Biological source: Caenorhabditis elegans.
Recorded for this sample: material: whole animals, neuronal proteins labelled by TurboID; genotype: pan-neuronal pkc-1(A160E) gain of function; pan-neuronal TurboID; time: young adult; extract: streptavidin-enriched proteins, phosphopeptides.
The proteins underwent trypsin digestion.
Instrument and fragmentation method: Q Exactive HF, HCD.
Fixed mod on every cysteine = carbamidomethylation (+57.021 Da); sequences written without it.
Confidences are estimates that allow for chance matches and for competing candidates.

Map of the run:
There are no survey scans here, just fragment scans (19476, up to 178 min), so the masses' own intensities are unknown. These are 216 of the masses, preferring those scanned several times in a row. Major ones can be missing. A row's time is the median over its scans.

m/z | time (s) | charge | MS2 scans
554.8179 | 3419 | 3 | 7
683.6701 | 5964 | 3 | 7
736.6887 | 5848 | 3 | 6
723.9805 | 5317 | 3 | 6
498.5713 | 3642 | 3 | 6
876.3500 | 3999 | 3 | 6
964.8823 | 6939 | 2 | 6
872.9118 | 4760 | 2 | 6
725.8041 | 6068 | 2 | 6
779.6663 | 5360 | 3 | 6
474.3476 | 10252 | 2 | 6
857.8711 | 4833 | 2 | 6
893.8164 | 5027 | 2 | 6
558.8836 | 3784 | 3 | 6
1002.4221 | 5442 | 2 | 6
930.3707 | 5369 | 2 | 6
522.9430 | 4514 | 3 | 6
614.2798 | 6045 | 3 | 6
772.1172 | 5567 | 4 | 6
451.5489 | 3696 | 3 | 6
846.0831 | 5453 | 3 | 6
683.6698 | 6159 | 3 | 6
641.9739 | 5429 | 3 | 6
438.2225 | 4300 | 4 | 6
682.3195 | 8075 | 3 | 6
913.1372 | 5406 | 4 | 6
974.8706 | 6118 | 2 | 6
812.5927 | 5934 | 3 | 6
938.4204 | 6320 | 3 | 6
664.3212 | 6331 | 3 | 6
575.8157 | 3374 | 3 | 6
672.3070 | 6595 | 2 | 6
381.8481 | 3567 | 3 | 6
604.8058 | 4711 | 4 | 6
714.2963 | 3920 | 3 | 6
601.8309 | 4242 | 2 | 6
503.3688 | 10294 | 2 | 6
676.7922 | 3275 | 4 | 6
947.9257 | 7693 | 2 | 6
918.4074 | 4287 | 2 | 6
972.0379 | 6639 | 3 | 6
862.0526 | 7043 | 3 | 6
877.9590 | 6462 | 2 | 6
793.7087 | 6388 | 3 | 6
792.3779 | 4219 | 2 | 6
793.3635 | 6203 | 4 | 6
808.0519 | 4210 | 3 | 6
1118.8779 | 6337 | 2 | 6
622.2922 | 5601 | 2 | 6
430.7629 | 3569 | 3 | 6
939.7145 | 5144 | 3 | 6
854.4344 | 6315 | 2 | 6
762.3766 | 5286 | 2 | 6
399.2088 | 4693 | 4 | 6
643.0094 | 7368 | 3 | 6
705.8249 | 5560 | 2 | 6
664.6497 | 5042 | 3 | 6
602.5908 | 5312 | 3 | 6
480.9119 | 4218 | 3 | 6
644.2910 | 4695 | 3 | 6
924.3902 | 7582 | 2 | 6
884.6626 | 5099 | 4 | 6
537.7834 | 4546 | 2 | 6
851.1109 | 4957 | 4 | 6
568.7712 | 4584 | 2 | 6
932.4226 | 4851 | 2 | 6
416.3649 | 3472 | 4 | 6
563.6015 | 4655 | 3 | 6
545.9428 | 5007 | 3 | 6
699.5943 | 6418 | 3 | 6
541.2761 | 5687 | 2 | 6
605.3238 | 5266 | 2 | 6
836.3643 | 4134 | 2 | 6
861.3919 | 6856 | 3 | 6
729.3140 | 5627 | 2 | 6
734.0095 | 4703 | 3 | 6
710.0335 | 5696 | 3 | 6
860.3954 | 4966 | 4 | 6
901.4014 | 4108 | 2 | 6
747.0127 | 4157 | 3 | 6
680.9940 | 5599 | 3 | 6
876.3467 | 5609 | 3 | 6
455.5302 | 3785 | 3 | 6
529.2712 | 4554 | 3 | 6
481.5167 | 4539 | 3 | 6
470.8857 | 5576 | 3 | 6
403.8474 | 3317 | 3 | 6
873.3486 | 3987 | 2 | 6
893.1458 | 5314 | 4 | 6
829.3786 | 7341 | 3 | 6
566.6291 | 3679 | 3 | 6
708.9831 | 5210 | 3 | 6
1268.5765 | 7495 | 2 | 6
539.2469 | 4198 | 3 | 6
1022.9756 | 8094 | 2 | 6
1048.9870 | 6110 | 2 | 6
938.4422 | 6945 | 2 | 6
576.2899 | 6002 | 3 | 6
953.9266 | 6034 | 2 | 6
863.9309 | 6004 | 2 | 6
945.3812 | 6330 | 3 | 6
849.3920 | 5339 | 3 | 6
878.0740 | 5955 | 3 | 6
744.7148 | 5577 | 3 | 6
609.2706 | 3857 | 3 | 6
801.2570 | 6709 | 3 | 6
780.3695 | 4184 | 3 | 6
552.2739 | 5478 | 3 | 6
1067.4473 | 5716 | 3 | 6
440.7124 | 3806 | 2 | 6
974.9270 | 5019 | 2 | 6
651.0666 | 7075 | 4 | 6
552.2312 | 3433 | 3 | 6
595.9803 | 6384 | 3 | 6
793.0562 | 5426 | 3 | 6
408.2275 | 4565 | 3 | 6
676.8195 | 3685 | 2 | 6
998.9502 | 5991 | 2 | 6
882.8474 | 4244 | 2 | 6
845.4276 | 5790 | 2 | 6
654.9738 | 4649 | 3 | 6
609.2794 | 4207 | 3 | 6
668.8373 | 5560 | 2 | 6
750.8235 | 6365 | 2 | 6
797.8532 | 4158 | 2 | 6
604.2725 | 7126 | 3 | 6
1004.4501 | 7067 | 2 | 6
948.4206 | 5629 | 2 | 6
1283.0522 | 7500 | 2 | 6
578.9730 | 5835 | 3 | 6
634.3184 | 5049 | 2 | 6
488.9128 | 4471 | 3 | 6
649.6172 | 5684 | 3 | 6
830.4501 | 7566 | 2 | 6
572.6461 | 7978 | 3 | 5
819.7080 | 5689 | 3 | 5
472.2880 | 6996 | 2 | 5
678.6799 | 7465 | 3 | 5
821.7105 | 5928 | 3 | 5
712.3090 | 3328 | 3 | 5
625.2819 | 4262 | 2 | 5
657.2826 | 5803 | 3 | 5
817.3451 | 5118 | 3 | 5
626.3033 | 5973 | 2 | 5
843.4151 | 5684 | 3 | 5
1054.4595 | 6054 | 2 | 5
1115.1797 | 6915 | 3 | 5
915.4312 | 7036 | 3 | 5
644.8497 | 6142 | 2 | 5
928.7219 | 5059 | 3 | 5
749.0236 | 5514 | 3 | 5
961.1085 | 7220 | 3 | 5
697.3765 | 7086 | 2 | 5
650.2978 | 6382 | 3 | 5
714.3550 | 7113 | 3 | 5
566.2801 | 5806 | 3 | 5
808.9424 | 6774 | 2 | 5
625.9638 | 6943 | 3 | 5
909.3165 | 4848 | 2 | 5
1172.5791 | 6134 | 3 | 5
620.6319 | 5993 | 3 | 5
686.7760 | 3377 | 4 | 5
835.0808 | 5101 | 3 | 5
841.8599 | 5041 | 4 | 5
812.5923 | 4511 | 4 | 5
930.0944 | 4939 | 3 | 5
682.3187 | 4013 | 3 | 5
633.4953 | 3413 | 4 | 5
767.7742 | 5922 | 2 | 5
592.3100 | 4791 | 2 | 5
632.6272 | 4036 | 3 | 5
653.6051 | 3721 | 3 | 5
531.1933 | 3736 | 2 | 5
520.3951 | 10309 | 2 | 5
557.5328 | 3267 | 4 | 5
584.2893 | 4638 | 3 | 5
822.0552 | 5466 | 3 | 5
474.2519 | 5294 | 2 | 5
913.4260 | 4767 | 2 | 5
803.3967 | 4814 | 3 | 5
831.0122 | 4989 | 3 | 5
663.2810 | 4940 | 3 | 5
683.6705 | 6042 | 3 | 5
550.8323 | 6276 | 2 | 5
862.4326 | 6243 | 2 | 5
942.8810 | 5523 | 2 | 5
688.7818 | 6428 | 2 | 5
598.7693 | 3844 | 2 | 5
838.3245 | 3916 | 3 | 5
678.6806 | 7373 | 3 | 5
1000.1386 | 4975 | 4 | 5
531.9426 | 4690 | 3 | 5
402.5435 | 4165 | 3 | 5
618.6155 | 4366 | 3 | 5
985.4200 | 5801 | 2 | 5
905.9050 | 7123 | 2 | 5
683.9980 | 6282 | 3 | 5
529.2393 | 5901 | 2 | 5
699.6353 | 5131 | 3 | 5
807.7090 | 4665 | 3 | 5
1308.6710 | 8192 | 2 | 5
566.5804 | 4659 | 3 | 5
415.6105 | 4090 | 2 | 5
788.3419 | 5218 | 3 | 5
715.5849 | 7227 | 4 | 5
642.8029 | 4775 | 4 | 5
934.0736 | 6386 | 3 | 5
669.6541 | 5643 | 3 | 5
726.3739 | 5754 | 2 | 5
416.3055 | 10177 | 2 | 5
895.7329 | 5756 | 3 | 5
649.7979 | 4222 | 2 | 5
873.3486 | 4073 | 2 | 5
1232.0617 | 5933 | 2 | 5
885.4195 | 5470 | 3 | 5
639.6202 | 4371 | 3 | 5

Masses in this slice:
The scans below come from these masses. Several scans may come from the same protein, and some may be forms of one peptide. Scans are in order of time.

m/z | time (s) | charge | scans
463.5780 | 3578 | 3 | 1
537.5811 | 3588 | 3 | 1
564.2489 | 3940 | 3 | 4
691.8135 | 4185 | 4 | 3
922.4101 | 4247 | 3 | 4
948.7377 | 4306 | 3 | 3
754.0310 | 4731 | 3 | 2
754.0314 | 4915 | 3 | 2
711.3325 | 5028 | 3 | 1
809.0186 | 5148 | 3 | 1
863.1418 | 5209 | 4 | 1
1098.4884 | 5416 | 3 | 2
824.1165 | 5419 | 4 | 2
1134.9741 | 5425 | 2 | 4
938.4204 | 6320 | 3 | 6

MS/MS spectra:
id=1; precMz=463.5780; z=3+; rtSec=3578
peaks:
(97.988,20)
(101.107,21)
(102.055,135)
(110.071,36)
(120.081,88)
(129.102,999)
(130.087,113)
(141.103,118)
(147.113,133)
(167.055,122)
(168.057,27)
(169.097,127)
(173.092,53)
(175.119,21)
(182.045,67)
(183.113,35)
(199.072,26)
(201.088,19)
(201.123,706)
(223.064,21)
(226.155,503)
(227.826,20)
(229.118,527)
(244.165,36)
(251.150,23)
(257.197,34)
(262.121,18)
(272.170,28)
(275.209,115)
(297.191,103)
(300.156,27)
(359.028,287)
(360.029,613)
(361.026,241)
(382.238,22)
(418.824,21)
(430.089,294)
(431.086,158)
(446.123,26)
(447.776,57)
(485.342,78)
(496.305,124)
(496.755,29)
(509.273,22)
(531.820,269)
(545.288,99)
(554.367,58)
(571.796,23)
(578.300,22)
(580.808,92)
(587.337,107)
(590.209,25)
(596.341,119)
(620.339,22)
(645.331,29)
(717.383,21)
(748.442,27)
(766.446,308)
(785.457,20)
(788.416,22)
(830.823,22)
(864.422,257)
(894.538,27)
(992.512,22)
Ions assigned:
  147.113 y1+
  275.209 y2+
  485.342 y4+
  864.422 y7+
  992.512 y8+
  496.755 y8++
  545.288 y9++
  580.808 y10++
  645.331 y11++
  229.118 b2+
  300.156 b3+
  129.102 y1-H2O+
  130.087 y1-NH3+
  257.197 y2-H2O+
  554.367 y5-H3PO4+
  766.446 y7-H3PO4+
  894.538 y8-H3PO4+
  447.776 y8-H3PO4++
  496.305 y9-H3PO4++
  531.820 y10-H3PO4++
  571.796 y10-H2O++
  596.341 y11-H3PO4++
  201.123 a2+
  141.103 internal AP-CO
  169.097 internal AP
  173.092 internal EA-CO
  201.088 internal EA
  226.155 internal PK
  297.191 internal APK
  101.107 Imm-K
  102.055 Imm-E
Call: VEAPKPDS[Phospho]PIKK - 99%

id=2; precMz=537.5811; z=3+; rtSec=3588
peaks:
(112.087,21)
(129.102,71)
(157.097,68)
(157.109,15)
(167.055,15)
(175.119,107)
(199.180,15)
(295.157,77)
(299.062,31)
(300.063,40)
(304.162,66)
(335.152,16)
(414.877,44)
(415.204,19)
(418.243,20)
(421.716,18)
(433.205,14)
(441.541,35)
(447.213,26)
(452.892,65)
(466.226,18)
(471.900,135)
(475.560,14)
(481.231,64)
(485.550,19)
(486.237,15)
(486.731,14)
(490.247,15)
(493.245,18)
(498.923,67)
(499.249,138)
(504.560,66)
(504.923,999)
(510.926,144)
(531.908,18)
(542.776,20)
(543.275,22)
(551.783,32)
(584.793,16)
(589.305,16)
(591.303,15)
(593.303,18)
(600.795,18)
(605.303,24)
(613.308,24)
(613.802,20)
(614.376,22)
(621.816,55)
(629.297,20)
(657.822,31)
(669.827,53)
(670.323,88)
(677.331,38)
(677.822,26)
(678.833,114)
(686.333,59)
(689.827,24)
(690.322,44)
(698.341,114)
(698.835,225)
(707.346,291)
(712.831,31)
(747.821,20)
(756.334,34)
Ions assigned:
  175.119 y1+
  304.162 y2+
  433.205 y3+
  589.305 y4+
  295.157 y4++
  551.783 y8++
  485.550 y11+++
  756.334 y12++
  504.560 y12+++
  157.097 b2+
  157.109 y1-H2O+
  421.716 y6-H2O++
  486.237 y7-H2O++
  486.731 y7-NH3++
  542.776 y8-H2O++
  543.275 y8-NH3++
  593.303 y9-H3PO4++
  621.816 y10-H3PO4++
  678.833 y11-H3PO4++
  707.346 y12-H3PO4++
  747.821 y12-NH3++
  605.303 b11-H3PO4++
  669.827 b12-H3PO4++
  129.102 a2+
  504.923 precursor-H3PO4+++
  531.908 precursor-NH3+++
  112.087 Imm-R-NH3
Call: VGNGT[Phospho]LERDREER - 99%

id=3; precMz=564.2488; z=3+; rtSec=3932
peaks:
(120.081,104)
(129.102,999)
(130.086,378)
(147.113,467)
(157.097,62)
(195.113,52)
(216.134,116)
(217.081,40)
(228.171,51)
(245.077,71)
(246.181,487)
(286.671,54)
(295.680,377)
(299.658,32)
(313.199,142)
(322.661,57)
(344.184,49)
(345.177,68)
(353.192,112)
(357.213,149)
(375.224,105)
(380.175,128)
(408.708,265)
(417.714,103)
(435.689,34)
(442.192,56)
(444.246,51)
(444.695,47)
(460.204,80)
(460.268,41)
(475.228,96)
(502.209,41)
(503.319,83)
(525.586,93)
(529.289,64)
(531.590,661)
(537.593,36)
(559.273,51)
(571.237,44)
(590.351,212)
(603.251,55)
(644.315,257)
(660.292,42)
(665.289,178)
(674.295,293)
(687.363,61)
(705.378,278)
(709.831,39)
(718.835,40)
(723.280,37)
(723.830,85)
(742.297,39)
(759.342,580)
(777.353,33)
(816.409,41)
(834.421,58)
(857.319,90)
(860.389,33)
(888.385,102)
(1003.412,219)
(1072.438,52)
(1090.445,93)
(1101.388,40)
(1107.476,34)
Ions assigned:
  147.113 y1+
  246.181 y2+
  375.224 y3+
  503.319 y4+
  590.351 y5+
  295.680 y5++
  705.378 y6+
  353.192 y6++
  834.421 y7+
  417.714 y7++
  475.228 y8++
  157.097 b2+
  313.199 b3+
  460.268 b4+
  742.297 b6+
  857.319 b7+
  1101.388 b9+
  723.280 b12++
  130.086 y1-NH3+
  228.171 y2-H2O+
  357.213 y3-H2O+
  286.671 y5-H2O++
  687.363 y6-H2O+
  344.184 y6-H2O++
  816.409 y7-H2O+
  408.708 y7-H2O++
  718.835 y12-H3PO4++
  529.289 b5-H3PO4+
  644.315 b6-H3PO4+
  322.661 b6-H3PO4++
  759.342 b7-H3PO4+
  380.175 b7-H3PO4++
  888.385 b8-H3PO4+
  444.695 b8-H3PO4++
  1003.412 b9-H3PO4+
  502.209 b9-H3PO4++
  1090.445 b10-H3PO4+
  674.295 b12-H3PO4++
  723.830 b13-H3PO4++
  129.102 a2+
  531.590 precursor-H3PO4+++
  216.134 internal SK
  217.081 internal DE-CO
  245.077 internal DE
  345.177 internal SKE
  444.246 internal SKEV
  460.204 internal EDSK
  120.081 Imm-F
Call: GVRFS[Phospho]DDEDSKEVK - 99%

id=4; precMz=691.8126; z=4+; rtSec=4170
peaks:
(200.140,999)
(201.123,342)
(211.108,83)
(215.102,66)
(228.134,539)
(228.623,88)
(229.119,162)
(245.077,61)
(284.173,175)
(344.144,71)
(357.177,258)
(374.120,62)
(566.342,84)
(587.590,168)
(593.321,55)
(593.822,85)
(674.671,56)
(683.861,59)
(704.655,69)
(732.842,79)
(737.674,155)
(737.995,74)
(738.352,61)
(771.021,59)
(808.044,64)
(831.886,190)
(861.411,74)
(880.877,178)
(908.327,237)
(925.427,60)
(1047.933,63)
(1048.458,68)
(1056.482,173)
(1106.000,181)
Ions assigned:
  284.173 y2+
  732.842 y13++
  228.134 b2+
  357.177 b3+
  1056.482 b9+
  683.861 y13-H3PO4++
  1106.000 y20-H3PO4++
  211.108 b2-NH3+
  200.140 a2+
  201.123 internal EV-CO
  215.102 internal VD
  229.119 internal EV
  245.077 internal DE
  344.144 internal VDE
  374.120 internal DEE
Call: NLEVVDEEQEDGKSENGS[Phospho]AKIEHK - 50%; or NLEVVDEEQEDGKS[Phospho]ENGSAKIEHK - 40%
Positional isomers that this scan does not fully resolve.

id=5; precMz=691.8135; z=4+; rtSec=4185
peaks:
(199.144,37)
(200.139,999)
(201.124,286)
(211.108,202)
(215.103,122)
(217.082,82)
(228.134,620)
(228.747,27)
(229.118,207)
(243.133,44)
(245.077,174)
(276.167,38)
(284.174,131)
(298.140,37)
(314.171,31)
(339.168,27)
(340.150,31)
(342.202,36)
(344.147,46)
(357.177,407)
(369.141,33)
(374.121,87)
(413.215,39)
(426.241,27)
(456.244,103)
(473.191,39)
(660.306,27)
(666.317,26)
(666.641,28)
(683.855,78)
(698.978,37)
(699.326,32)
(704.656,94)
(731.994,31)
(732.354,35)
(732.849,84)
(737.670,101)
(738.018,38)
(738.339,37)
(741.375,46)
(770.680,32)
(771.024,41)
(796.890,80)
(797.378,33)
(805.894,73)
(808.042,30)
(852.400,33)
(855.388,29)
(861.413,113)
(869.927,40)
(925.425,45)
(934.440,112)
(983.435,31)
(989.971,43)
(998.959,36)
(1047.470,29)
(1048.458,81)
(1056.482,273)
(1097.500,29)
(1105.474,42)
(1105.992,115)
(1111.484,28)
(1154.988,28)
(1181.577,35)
Ions assigned:
  284.174 y2+
  413.215 y3+
  732.849 y13++
  983.435 y17++
  698.978 y18+++
  1105.474 y19++
  1154.988 y20++
  228.134 b2+
  357.177 b3+
  456.244 b4+
  1056.482 b9+
  426.241 y8-H3PO4++
  1181.577 y11-H3PO4+
  683.855 y13-H3PO4++
  741.375 y14-H3PO4++
  805.894 y15-H3PO4++
  869.927 y16-H3PO4++
  934.440 y17-H3PO4++
  998.959 y18-H3PO4++
  1105.992 y20-H3PO4++
  211.108 b2-NH3+
  339.168 b3-H2O+
  340.150 b3-NH3+
  200.139 a2+
  199.144 internal VV
  201.124 internal EV-CO
  215.103 internal VD
  217.082 internal SE
  229.118 internal EV
  243.133 internal LE
  245.077 internal DE
  314.171 internal VVD
  342.202 internal LEV
  344.147 internal VDE
  374.121 internal DEE
  473.191 internal VDEE
Call: NLEVVDEEQEDGKSENGS[Phospho]AKIEHK - 90%; or NLEVVDEEQEDGKS[Phospho]ENGSAKIEHK - 10%
Positional isomers that this scan does not fully resolve.

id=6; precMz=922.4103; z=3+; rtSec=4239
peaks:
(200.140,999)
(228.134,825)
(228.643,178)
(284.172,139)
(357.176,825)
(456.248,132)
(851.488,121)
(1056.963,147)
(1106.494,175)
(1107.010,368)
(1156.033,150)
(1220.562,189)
Compared with scan 5, this peptide measures about 0.98 Da heavier. Shared peaks include that scan's b2+, b3+, b4+ and y2+.
Ions assigned:
  284.172 y2+
  228.134 b2+
  357.176 b3+
  456.248 b4+
  851.488 y8-H2O+
  1056.963 y19-H3PO4++
  1106.494 y20-H3PO4++
  1156.033 y21-H3PO4++
  1220.562 y22-H3PO4++
  200.140 a2+
Call: NLEVVDEEQEDGKS[Phospho]EN[Deamidated]GSAKIEHK - 55%

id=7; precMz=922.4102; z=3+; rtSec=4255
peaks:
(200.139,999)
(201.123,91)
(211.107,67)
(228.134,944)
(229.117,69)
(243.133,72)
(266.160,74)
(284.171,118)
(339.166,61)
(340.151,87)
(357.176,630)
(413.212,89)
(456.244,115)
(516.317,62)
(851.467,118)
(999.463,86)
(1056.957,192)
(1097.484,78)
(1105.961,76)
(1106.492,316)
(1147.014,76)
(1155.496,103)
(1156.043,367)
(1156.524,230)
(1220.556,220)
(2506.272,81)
Against scan 5, the neutral mass is about 0.98 Da heavier. The peaks in common include that scan's b2+, b3+, b4+, y2+ and y3+. Moved by the same mass, divided by the ion's charge: that scan's y19++ to 1105.961, y20++ to 1155.496.
Ions assigned:
  284.171 y2+
  413.212 y3+
  1105.961 y19++
  1155.496 y20++
  228.134 b2+
  357.176 b3+
  456.244 b4+
  266.160 y2-H2O+
  851.467 y8-H2O+
  999.463 y18-H3PO4++
  1056.957 y19-H3PO4++
  1106.492 y20-H3PO4++
  1156.043 y21-H3PO4++
  1220.556 y22-H3PO4++
  211.107 b2-NH3+
  339.166 b3-H2O+
  340.151 b3-NH3+
  200.139 a2+
  201.123 internal EV-CO
  229.117 internal EV
  243.133 internal LE
Call: NLEVVDEEQEDGKS[Phospho]EN[Deamidated]GSAKIEHK - 85%; or NLEVVDEEQ[Deamidated]EDGKS[Phospho]ENGSAKIEHK - 5%

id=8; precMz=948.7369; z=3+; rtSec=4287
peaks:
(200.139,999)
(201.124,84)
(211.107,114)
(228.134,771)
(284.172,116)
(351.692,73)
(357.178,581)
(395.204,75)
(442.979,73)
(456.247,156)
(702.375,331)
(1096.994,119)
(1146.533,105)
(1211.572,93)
Compared with scan 5, the neutral mass is about 79.96 Da heavier. The peaks in common include scan 5's b2+, b3+, b4+ and y2+.
Ions assigned:
  284.172 y2+
  228.134 b2+
  357.178 b3+
  456.247 b4+
  395.204 y3-H2O+
  211.107 b2-NH3+
  200.139 a2+
Call: NLEVVDEEQEDGKS[Phospho]ENGS[Phospho]AKIEHK - 60%

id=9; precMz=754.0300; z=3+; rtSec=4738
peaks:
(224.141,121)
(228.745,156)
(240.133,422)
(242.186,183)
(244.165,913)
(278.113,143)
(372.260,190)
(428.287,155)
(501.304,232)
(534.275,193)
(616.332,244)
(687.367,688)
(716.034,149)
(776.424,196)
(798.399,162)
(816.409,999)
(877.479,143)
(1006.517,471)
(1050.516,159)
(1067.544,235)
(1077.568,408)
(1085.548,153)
Ions assigned:
  244.165 y2+
  372.260 y3+
  501.304 y4+
  616.332 y5+
  687.367 y6+
  816.409 y7+
  242.186 b2+
  428.287 b4+
  776.424 b7+
  877.479 b8+
  1006.517 b9+
  1077.568 b10+
  798.399 y7-H2O+
  1085.548 y10-H3PO4+
  278.113 internal YN
Call: KLSVYNATEATS[Phospho]VEADEKPK - 80%; or KLSVYNATEAT[Phospho]SVEADEKPK - 20%
Positional isomers that this scan does not fully resolve.

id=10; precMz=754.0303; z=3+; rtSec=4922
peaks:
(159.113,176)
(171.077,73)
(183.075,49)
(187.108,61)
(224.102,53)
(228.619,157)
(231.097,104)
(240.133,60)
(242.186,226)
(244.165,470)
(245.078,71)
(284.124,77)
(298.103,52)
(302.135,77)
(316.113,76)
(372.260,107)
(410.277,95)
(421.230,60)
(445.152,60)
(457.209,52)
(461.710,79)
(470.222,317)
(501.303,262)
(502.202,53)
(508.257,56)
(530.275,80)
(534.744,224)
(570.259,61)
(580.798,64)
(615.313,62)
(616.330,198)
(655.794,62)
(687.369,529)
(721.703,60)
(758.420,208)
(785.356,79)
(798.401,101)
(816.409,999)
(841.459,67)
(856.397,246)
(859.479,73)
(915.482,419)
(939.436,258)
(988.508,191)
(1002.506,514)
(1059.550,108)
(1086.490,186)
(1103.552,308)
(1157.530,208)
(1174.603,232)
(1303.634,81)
Ions assigned:
  244.165 y2+
  372.260 y3+
  501.303 y4+
  616.330 y5+
  687.369 y6+
  816.409 y7+
  915.482 y8+
  1002.506 y9+
  1103.552 y10+
  1174.603 y11+
  1303.634 y12+
  242.186 b2+
  508.257 b4+
  785.356 b6+
  856.397 b7+
  1086.490 b9+
  1157.530 b10+
  798.401 y7-H2O+
  410.277 b4-H3PO4+
  758.420 b7-H3PO4+
  859.479 b8-H3PO4+
  939.436 b8-H2O+
  470.222 b8-H2O++
  988.508 b9-H3PO4+
  534.744 b9-H2O++
  1059.550 b10-H3PO4+
  530.275 b10-H3PO4++
  570.259 b10-H2O++
  580.798 b11-H3PO4++
  159.113 internal SV-CO
  187.108 internal SV
  231.097 internal TE
  245.078 internal DE
  284.124 internal ATE-H2O
  298.103 internal EAD-H2O
  302.135 internal ATE
  316.113 internal EAD
Call: KLS[Phospho]VYNATEATSVEADEKPK - 99%

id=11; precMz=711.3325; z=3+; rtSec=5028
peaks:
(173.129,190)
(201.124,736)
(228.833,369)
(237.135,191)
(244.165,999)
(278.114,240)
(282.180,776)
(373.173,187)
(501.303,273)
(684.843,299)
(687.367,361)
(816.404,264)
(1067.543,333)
Ions assigned:
  244.165 y2+
  501.303 y4+
  687.367 y6+
  816.404 y7+
  201.124 b2+
  282.180 b3-H2O+
  173.129 a2+
  278.114 internal YN
  373.173 internal DEK
Call: LSVYNATEATS[Phospho]VEADEKPK - 30%; or LSVYNATEAT[Phospho]SVEADEKPK - 25%; or LSVYNAT[Phospho]EATSVEADEKPK - 20%; or LSVY[Phospho]NATEATSVEADEKPK - 5%
Positional isomers that this scan does not fully resolve.

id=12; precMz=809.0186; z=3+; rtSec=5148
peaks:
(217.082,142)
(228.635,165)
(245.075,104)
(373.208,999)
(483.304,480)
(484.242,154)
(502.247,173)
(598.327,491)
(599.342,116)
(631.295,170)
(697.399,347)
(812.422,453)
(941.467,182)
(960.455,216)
Ions assigned:
  373.208 y3+
  502.247 y4+
  631.295 y5+
  960.455 y8+
  483.304 b4+
  598.327 b5+
  697.399 b6+
  812.422 b7+
  941.467 b8+
  484.242 y4-H2O+
  217.082 internal ES
  245.075 internal DE
Call: RNIVDVDEGGNS[Phospho]ESELEEPEK - 80%; or RNIVDVDEGGNSES[Phospho]ELEEPEK - 5%
Positional isomers that this scan does not fully resolve.

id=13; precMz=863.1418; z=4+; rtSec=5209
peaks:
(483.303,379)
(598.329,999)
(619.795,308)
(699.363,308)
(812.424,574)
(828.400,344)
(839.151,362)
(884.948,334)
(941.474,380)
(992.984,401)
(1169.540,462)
Ions assigned:
  699.363 y12++
  828.400 y14++
  884.948 y15++
  992.984 y17++
  483.303 b4+
  598.329 b5+
  812.424 b7+
  941.474 b8+
  1169.540 b11+
  619.795 b12-H3PO4++
Call: RNIVDVDEGGNS[Phospho]ESELEEPEKISHQQSSTR - 75%; or RNIVDVDEGGNSES[Phospho]ELEEPEKISHQQSSTR - 15%
Positional isomers that this scan does not fully resolve.

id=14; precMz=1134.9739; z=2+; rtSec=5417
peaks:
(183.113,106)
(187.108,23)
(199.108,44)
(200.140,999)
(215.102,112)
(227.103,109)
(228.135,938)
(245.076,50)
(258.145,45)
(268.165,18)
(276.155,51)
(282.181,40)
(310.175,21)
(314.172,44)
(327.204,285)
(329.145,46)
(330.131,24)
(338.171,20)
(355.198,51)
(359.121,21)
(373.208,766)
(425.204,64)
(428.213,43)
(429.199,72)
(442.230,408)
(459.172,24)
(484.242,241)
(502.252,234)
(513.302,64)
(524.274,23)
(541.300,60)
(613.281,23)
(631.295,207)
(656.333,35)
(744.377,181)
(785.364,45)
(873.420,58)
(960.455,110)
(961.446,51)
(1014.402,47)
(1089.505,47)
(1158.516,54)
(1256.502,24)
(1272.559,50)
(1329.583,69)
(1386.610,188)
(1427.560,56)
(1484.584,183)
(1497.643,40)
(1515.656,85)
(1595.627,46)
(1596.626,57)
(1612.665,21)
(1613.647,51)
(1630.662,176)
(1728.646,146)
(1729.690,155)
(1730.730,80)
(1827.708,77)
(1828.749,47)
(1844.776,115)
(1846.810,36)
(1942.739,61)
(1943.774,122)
Ions assigned:
  276.155 y2+
  373.208 y3+
  502.252 y4+
  631.295 y5+
  744.377 y6+
  873.420 y7+
  960.455 y8+
  1089.505 y9+
  1256.502 y10+
  1427.560 y12+
  1484.584 y13+
  1728.646 y15+
  1827.708 y16+
  1942.739 y17+
  228.135 b2+
  327.204 b3+
  442.230 b4+
  541.300 b5+
  656.333 b6+
  785.364 b7+
  258.145 y2-H2O+
  355.198 y3-H2O+
  484.242 y4-H2O+
  613.281 y5-H2O+
  1158.516 y10-H3PO4+
  1272.559 y11-H3PO4+
  1329.583 y12-H3PO4+
  1386.610 y13-H3PO4+
  1515.656 y14-H3PO4+
  1595.627 y14-H2O+
  1630.662 y15-H3PO4+
  1844.776 y17-H3PO4+
  310.175 b3-NH3+
  425.204 b4-NH3+
  524.274 b5-NH3+
  200.140 a2+
  513.302 a5+
  187.108 internal VD-CO
  199.108 internal EP-CO
  215.102 internal VD
  227.103 internal EP
  245.076 internal DE
  314.172 internal VDV
  330.131 internal DVD
  359.121 internal DEGG
  429.199 internal VDVD
  459.172 internal DVDE
  1596.626 y14-H2O+ M+1
Call: NIVDVDEGGNS[Phospho]ESELEEPEK - 99%

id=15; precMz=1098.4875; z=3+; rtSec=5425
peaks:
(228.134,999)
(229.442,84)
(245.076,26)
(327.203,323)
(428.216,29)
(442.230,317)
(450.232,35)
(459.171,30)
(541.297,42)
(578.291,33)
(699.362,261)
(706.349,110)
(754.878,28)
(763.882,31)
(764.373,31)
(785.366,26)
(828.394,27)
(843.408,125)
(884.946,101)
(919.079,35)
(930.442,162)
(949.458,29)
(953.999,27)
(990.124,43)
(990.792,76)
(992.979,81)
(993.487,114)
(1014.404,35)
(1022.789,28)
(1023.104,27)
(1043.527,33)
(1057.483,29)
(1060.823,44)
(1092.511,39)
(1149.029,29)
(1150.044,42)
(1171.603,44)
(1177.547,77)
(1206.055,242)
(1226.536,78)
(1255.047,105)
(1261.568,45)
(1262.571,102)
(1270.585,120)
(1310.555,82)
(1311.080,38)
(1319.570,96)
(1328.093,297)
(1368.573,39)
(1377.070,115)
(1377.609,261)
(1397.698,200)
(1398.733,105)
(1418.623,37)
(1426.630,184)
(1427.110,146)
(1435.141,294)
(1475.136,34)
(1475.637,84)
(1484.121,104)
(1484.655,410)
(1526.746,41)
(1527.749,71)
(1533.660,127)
Compared with scan 14, the neutral mass is about 1024.51 Da heavier. Recurring here: that scan's b2+, b3+, b4+, b5+ and b7+. Moved by the same mass: scan 14's y3+ to 1397.698 (y12+ here), y4+ to 1526.746 (y13+ here).
Ions assigned:
  450.232 y4+
  578.291 y5+
  706.349 y6+
  843.408 y7+
  930.442 y8+
  1043.527 y9+
  1171.603 y10+
  1397.698 y12+
  699.362 y12++
  1526.746 y13+
  763.882 y13++
  828.394 y14++
  884.946 y15++
  949.458 y16++
  992.979 y17++
  1226.536 y21++
  1255.047 y22++
  1319.570 y23++
  1377.070 y24++
  1426.630 y25++
  1484.121 y26++
  1533.660 y27++
  228.134 b2+
  327.203 b3+
  442.230 b4+
  541.297 b5+
  785.366 b7+
  754.878 y13-H2O++
  1149.029 y20-H3PO4++
  1177.547 y21-H3PO4++
  1206.055 y22-H3PO4++
  1270.585 y23-H3PO4++
  1310.555 y23-H2O++
  1328.093 y24-H3PO4++
  1368.573 y24-NH3++
  1377.609 y25-H3PO4++
  1435.141 y26-H3PO4++
  1475.136 y26-H2O++
  1484.655 y27-H3PO4++
  245.076 internal DE
  459.171 internal DVDE
  993.487 y17++ M+1
  1475.637 y26-H2O++ M+1
  1527.749 y13+ M+1
Call: NIVDVDEGGNS[Phospho]ESELEEPEKISHQQSSTR - 90%; or NIVDVDEGGNSES[Phospho]ELEEPEKISHQQSSTR - 5%
Positional isomers that this scan does not fully resolve.

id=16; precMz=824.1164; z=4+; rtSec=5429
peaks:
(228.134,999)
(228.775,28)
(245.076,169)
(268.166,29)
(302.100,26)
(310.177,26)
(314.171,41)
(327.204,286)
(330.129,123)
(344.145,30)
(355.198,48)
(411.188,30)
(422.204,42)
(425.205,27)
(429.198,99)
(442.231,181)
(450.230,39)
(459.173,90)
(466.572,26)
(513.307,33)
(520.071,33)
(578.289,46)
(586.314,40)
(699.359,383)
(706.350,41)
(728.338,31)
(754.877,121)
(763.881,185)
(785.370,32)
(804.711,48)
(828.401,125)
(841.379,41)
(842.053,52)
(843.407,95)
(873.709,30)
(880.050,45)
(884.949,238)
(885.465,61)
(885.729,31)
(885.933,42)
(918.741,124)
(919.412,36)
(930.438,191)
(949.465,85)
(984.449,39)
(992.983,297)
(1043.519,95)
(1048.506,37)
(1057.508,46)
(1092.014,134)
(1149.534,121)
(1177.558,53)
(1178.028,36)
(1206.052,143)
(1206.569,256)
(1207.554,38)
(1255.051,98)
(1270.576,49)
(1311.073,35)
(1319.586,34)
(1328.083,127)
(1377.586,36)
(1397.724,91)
Same neutral mass as scan 15, at another charge and at about the same time. Recurring here: that scan's y12++, y13++, y14++, y15++, y16++, y17++, y22++ and y23++.
Ions assigned:
  450.230 y4+
  578.289 y5+
  706.350 y6+
  843.407 y7+
  422.204 y7++
  930.438 y8+
  1043.519 y9+
  586.314 y10++
  1397.724 y12+
  699.359 y12++
  466.572 y12+++
  763.881 y13++
  828.401 y14++
  884.949 y15++
  949.465 y16++
  992.983 y17++
  1057.508 y18++
  1255.051 y22++
  1319.586 y23++
  880.050 y23+++
  228.134 b2+
  327.204 b3+
  442.231 b4+
  785.370 b7+
  754.877 y13-H2O++
  1048.506 y18-H2O++
  1092.014 y19-H3PO4++
  1177.558 y21-H3PO4++
  1206.052 y22-H3PO4++
  1270.576 y23-H3PO4++
  1311.073 y23-NH3++
  1328.083 y24-H3PO4++
  310.177 b3-NH3+
  425.205 b4-NH3+
  245.076 internal DE
  302.100 internal DEG
  314.171 internal VDV
  330.129 internal DVD
  344.145 internal VDE
  355.198 internal PEK
  429.198 internal VDVD
  459.173 internal DVDE
Call: NIVDVDEGGNS[Phospho]ESELEEPEKISHQQSSTR - 95%

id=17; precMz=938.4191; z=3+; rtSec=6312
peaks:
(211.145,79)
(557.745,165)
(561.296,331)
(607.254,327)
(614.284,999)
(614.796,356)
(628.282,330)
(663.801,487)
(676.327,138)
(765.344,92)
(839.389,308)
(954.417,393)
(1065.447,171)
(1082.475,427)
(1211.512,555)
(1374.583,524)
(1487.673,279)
Ions assigned:
  561.296 y5+
  676.327 y6+
  839.389 y7+
  954.417 y8+
  1082.475 y9+
  1211.512 y10+
  1374.583 y11+
  1487.673 y12+
  211.145 b2+
  628.282 b10++
  663.801 b11++
  1065.447 y9-NH3+
Call: IPLCEQHS[Phospho]PLALYEQDYDTQGQK - 90%

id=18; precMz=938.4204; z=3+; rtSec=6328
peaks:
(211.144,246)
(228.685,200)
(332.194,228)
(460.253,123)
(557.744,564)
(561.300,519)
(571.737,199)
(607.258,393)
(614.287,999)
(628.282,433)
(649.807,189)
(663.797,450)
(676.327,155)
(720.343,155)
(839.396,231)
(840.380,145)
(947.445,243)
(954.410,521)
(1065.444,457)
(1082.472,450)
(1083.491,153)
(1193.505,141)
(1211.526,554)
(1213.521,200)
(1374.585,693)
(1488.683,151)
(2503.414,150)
The same precursor as scan 17 and at about the same time. The peaks in common include that scan's b11++, y5+, y6+, y7+, y8+, y9+, y10+ and y11+.
Ions assigned:
  332.194 y3+
  460.253 y4+
  561.300 y5+
  676.327 y6+
  839.396 y7+
  954.410 y8+
  1082.472 y9+
  1211.526 y10+
  1374.585 y11+
  211.144 b2+
  571.737 b9++
  628.282 b10++
  663.797 b11++
  720.343 b12++
  1065.444 y9-NH3+
  1193.505 y10-H2O+
  947.445 b8-H3PO4+
Call: IPLCEQHS[Phospho]PLALYEQDYDTQGQK - 99%

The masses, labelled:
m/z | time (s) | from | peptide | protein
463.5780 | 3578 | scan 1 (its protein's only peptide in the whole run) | VEAPKPDS[Phospho]PIKK | lin-25 (rests on one peptide)
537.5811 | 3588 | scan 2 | VGNGT[Phospho]LERDREER | kcc-2
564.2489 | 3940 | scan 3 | GVRFS[Phospho]DDEDSKEVK | kcc-2
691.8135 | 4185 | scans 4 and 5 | NLEVVDEEQEDGKSENGS[Phospho]AKIEHK (site uncertain) | kcc-2
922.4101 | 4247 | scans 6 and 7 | NLEVVDEEQEDGKS[Phospho]EN[Deamidated]GSAKIEHK | kcc-2
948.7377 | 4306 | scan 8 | NLEVVDEEQEDGKS[Phospho]ENGS[Phospho]AKIEHK (uncertain) | kcc-2, if the peptide is right
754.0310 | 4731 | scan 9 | KLSVYNATEATS[Phospho]VEADEKPK (site uncertain) | kcc-2
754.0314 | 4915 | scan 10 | KLS[Phospho]VYNATEATSVEADEKPK | kcc-2
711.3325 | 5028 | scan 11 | LSVYNATEATS[Phospho]VEADEKPK (site uncertain) | kcc-2
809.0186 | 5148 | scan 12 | RNIVDVDEGGNS[Phospho]ESELEEPEK (site uncertain) | ima-2
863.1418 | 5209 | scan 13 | RNIVDVDEGGNS[Phospho]ESELEEPEKISHQQSSTR (site uncertain) | ima-2
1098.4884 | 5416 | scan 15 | NIVDVDEGGNS[Phospho]ESELEEPEKISHQQSSTR (site uncertain) | ima-2
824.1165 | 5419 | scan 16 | NIVDVDEGGNS[Phospho]ESELEEPEKISHQQSSTR | ima-2
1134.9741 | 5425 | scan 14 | NIVDVDEGGNS[Phospho]ESELEEPEK | ima-2
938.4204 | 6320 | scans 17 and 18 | IPLCEQHS[Phospho]PLALYEQDYDTQGQK | kcc-2

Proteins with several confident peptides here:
- Scans 2, 3, 4, 5, 7, 9, 10, 11, 17 and 18: 6 peptides of K+/Cl-Cotransporter (kcc-2, H2KZC3). These scans cover residues 99-121, 128-147 and 1003-1053 of its 1129 residues. Scans 6 and 8 may belong here too.
- Scans 12, 13, 14, 15 and 16: 4 peptides of Importin subunit alpha-2 (ima-2, P91276). These scans cover residues 58-87 of its 531 residues.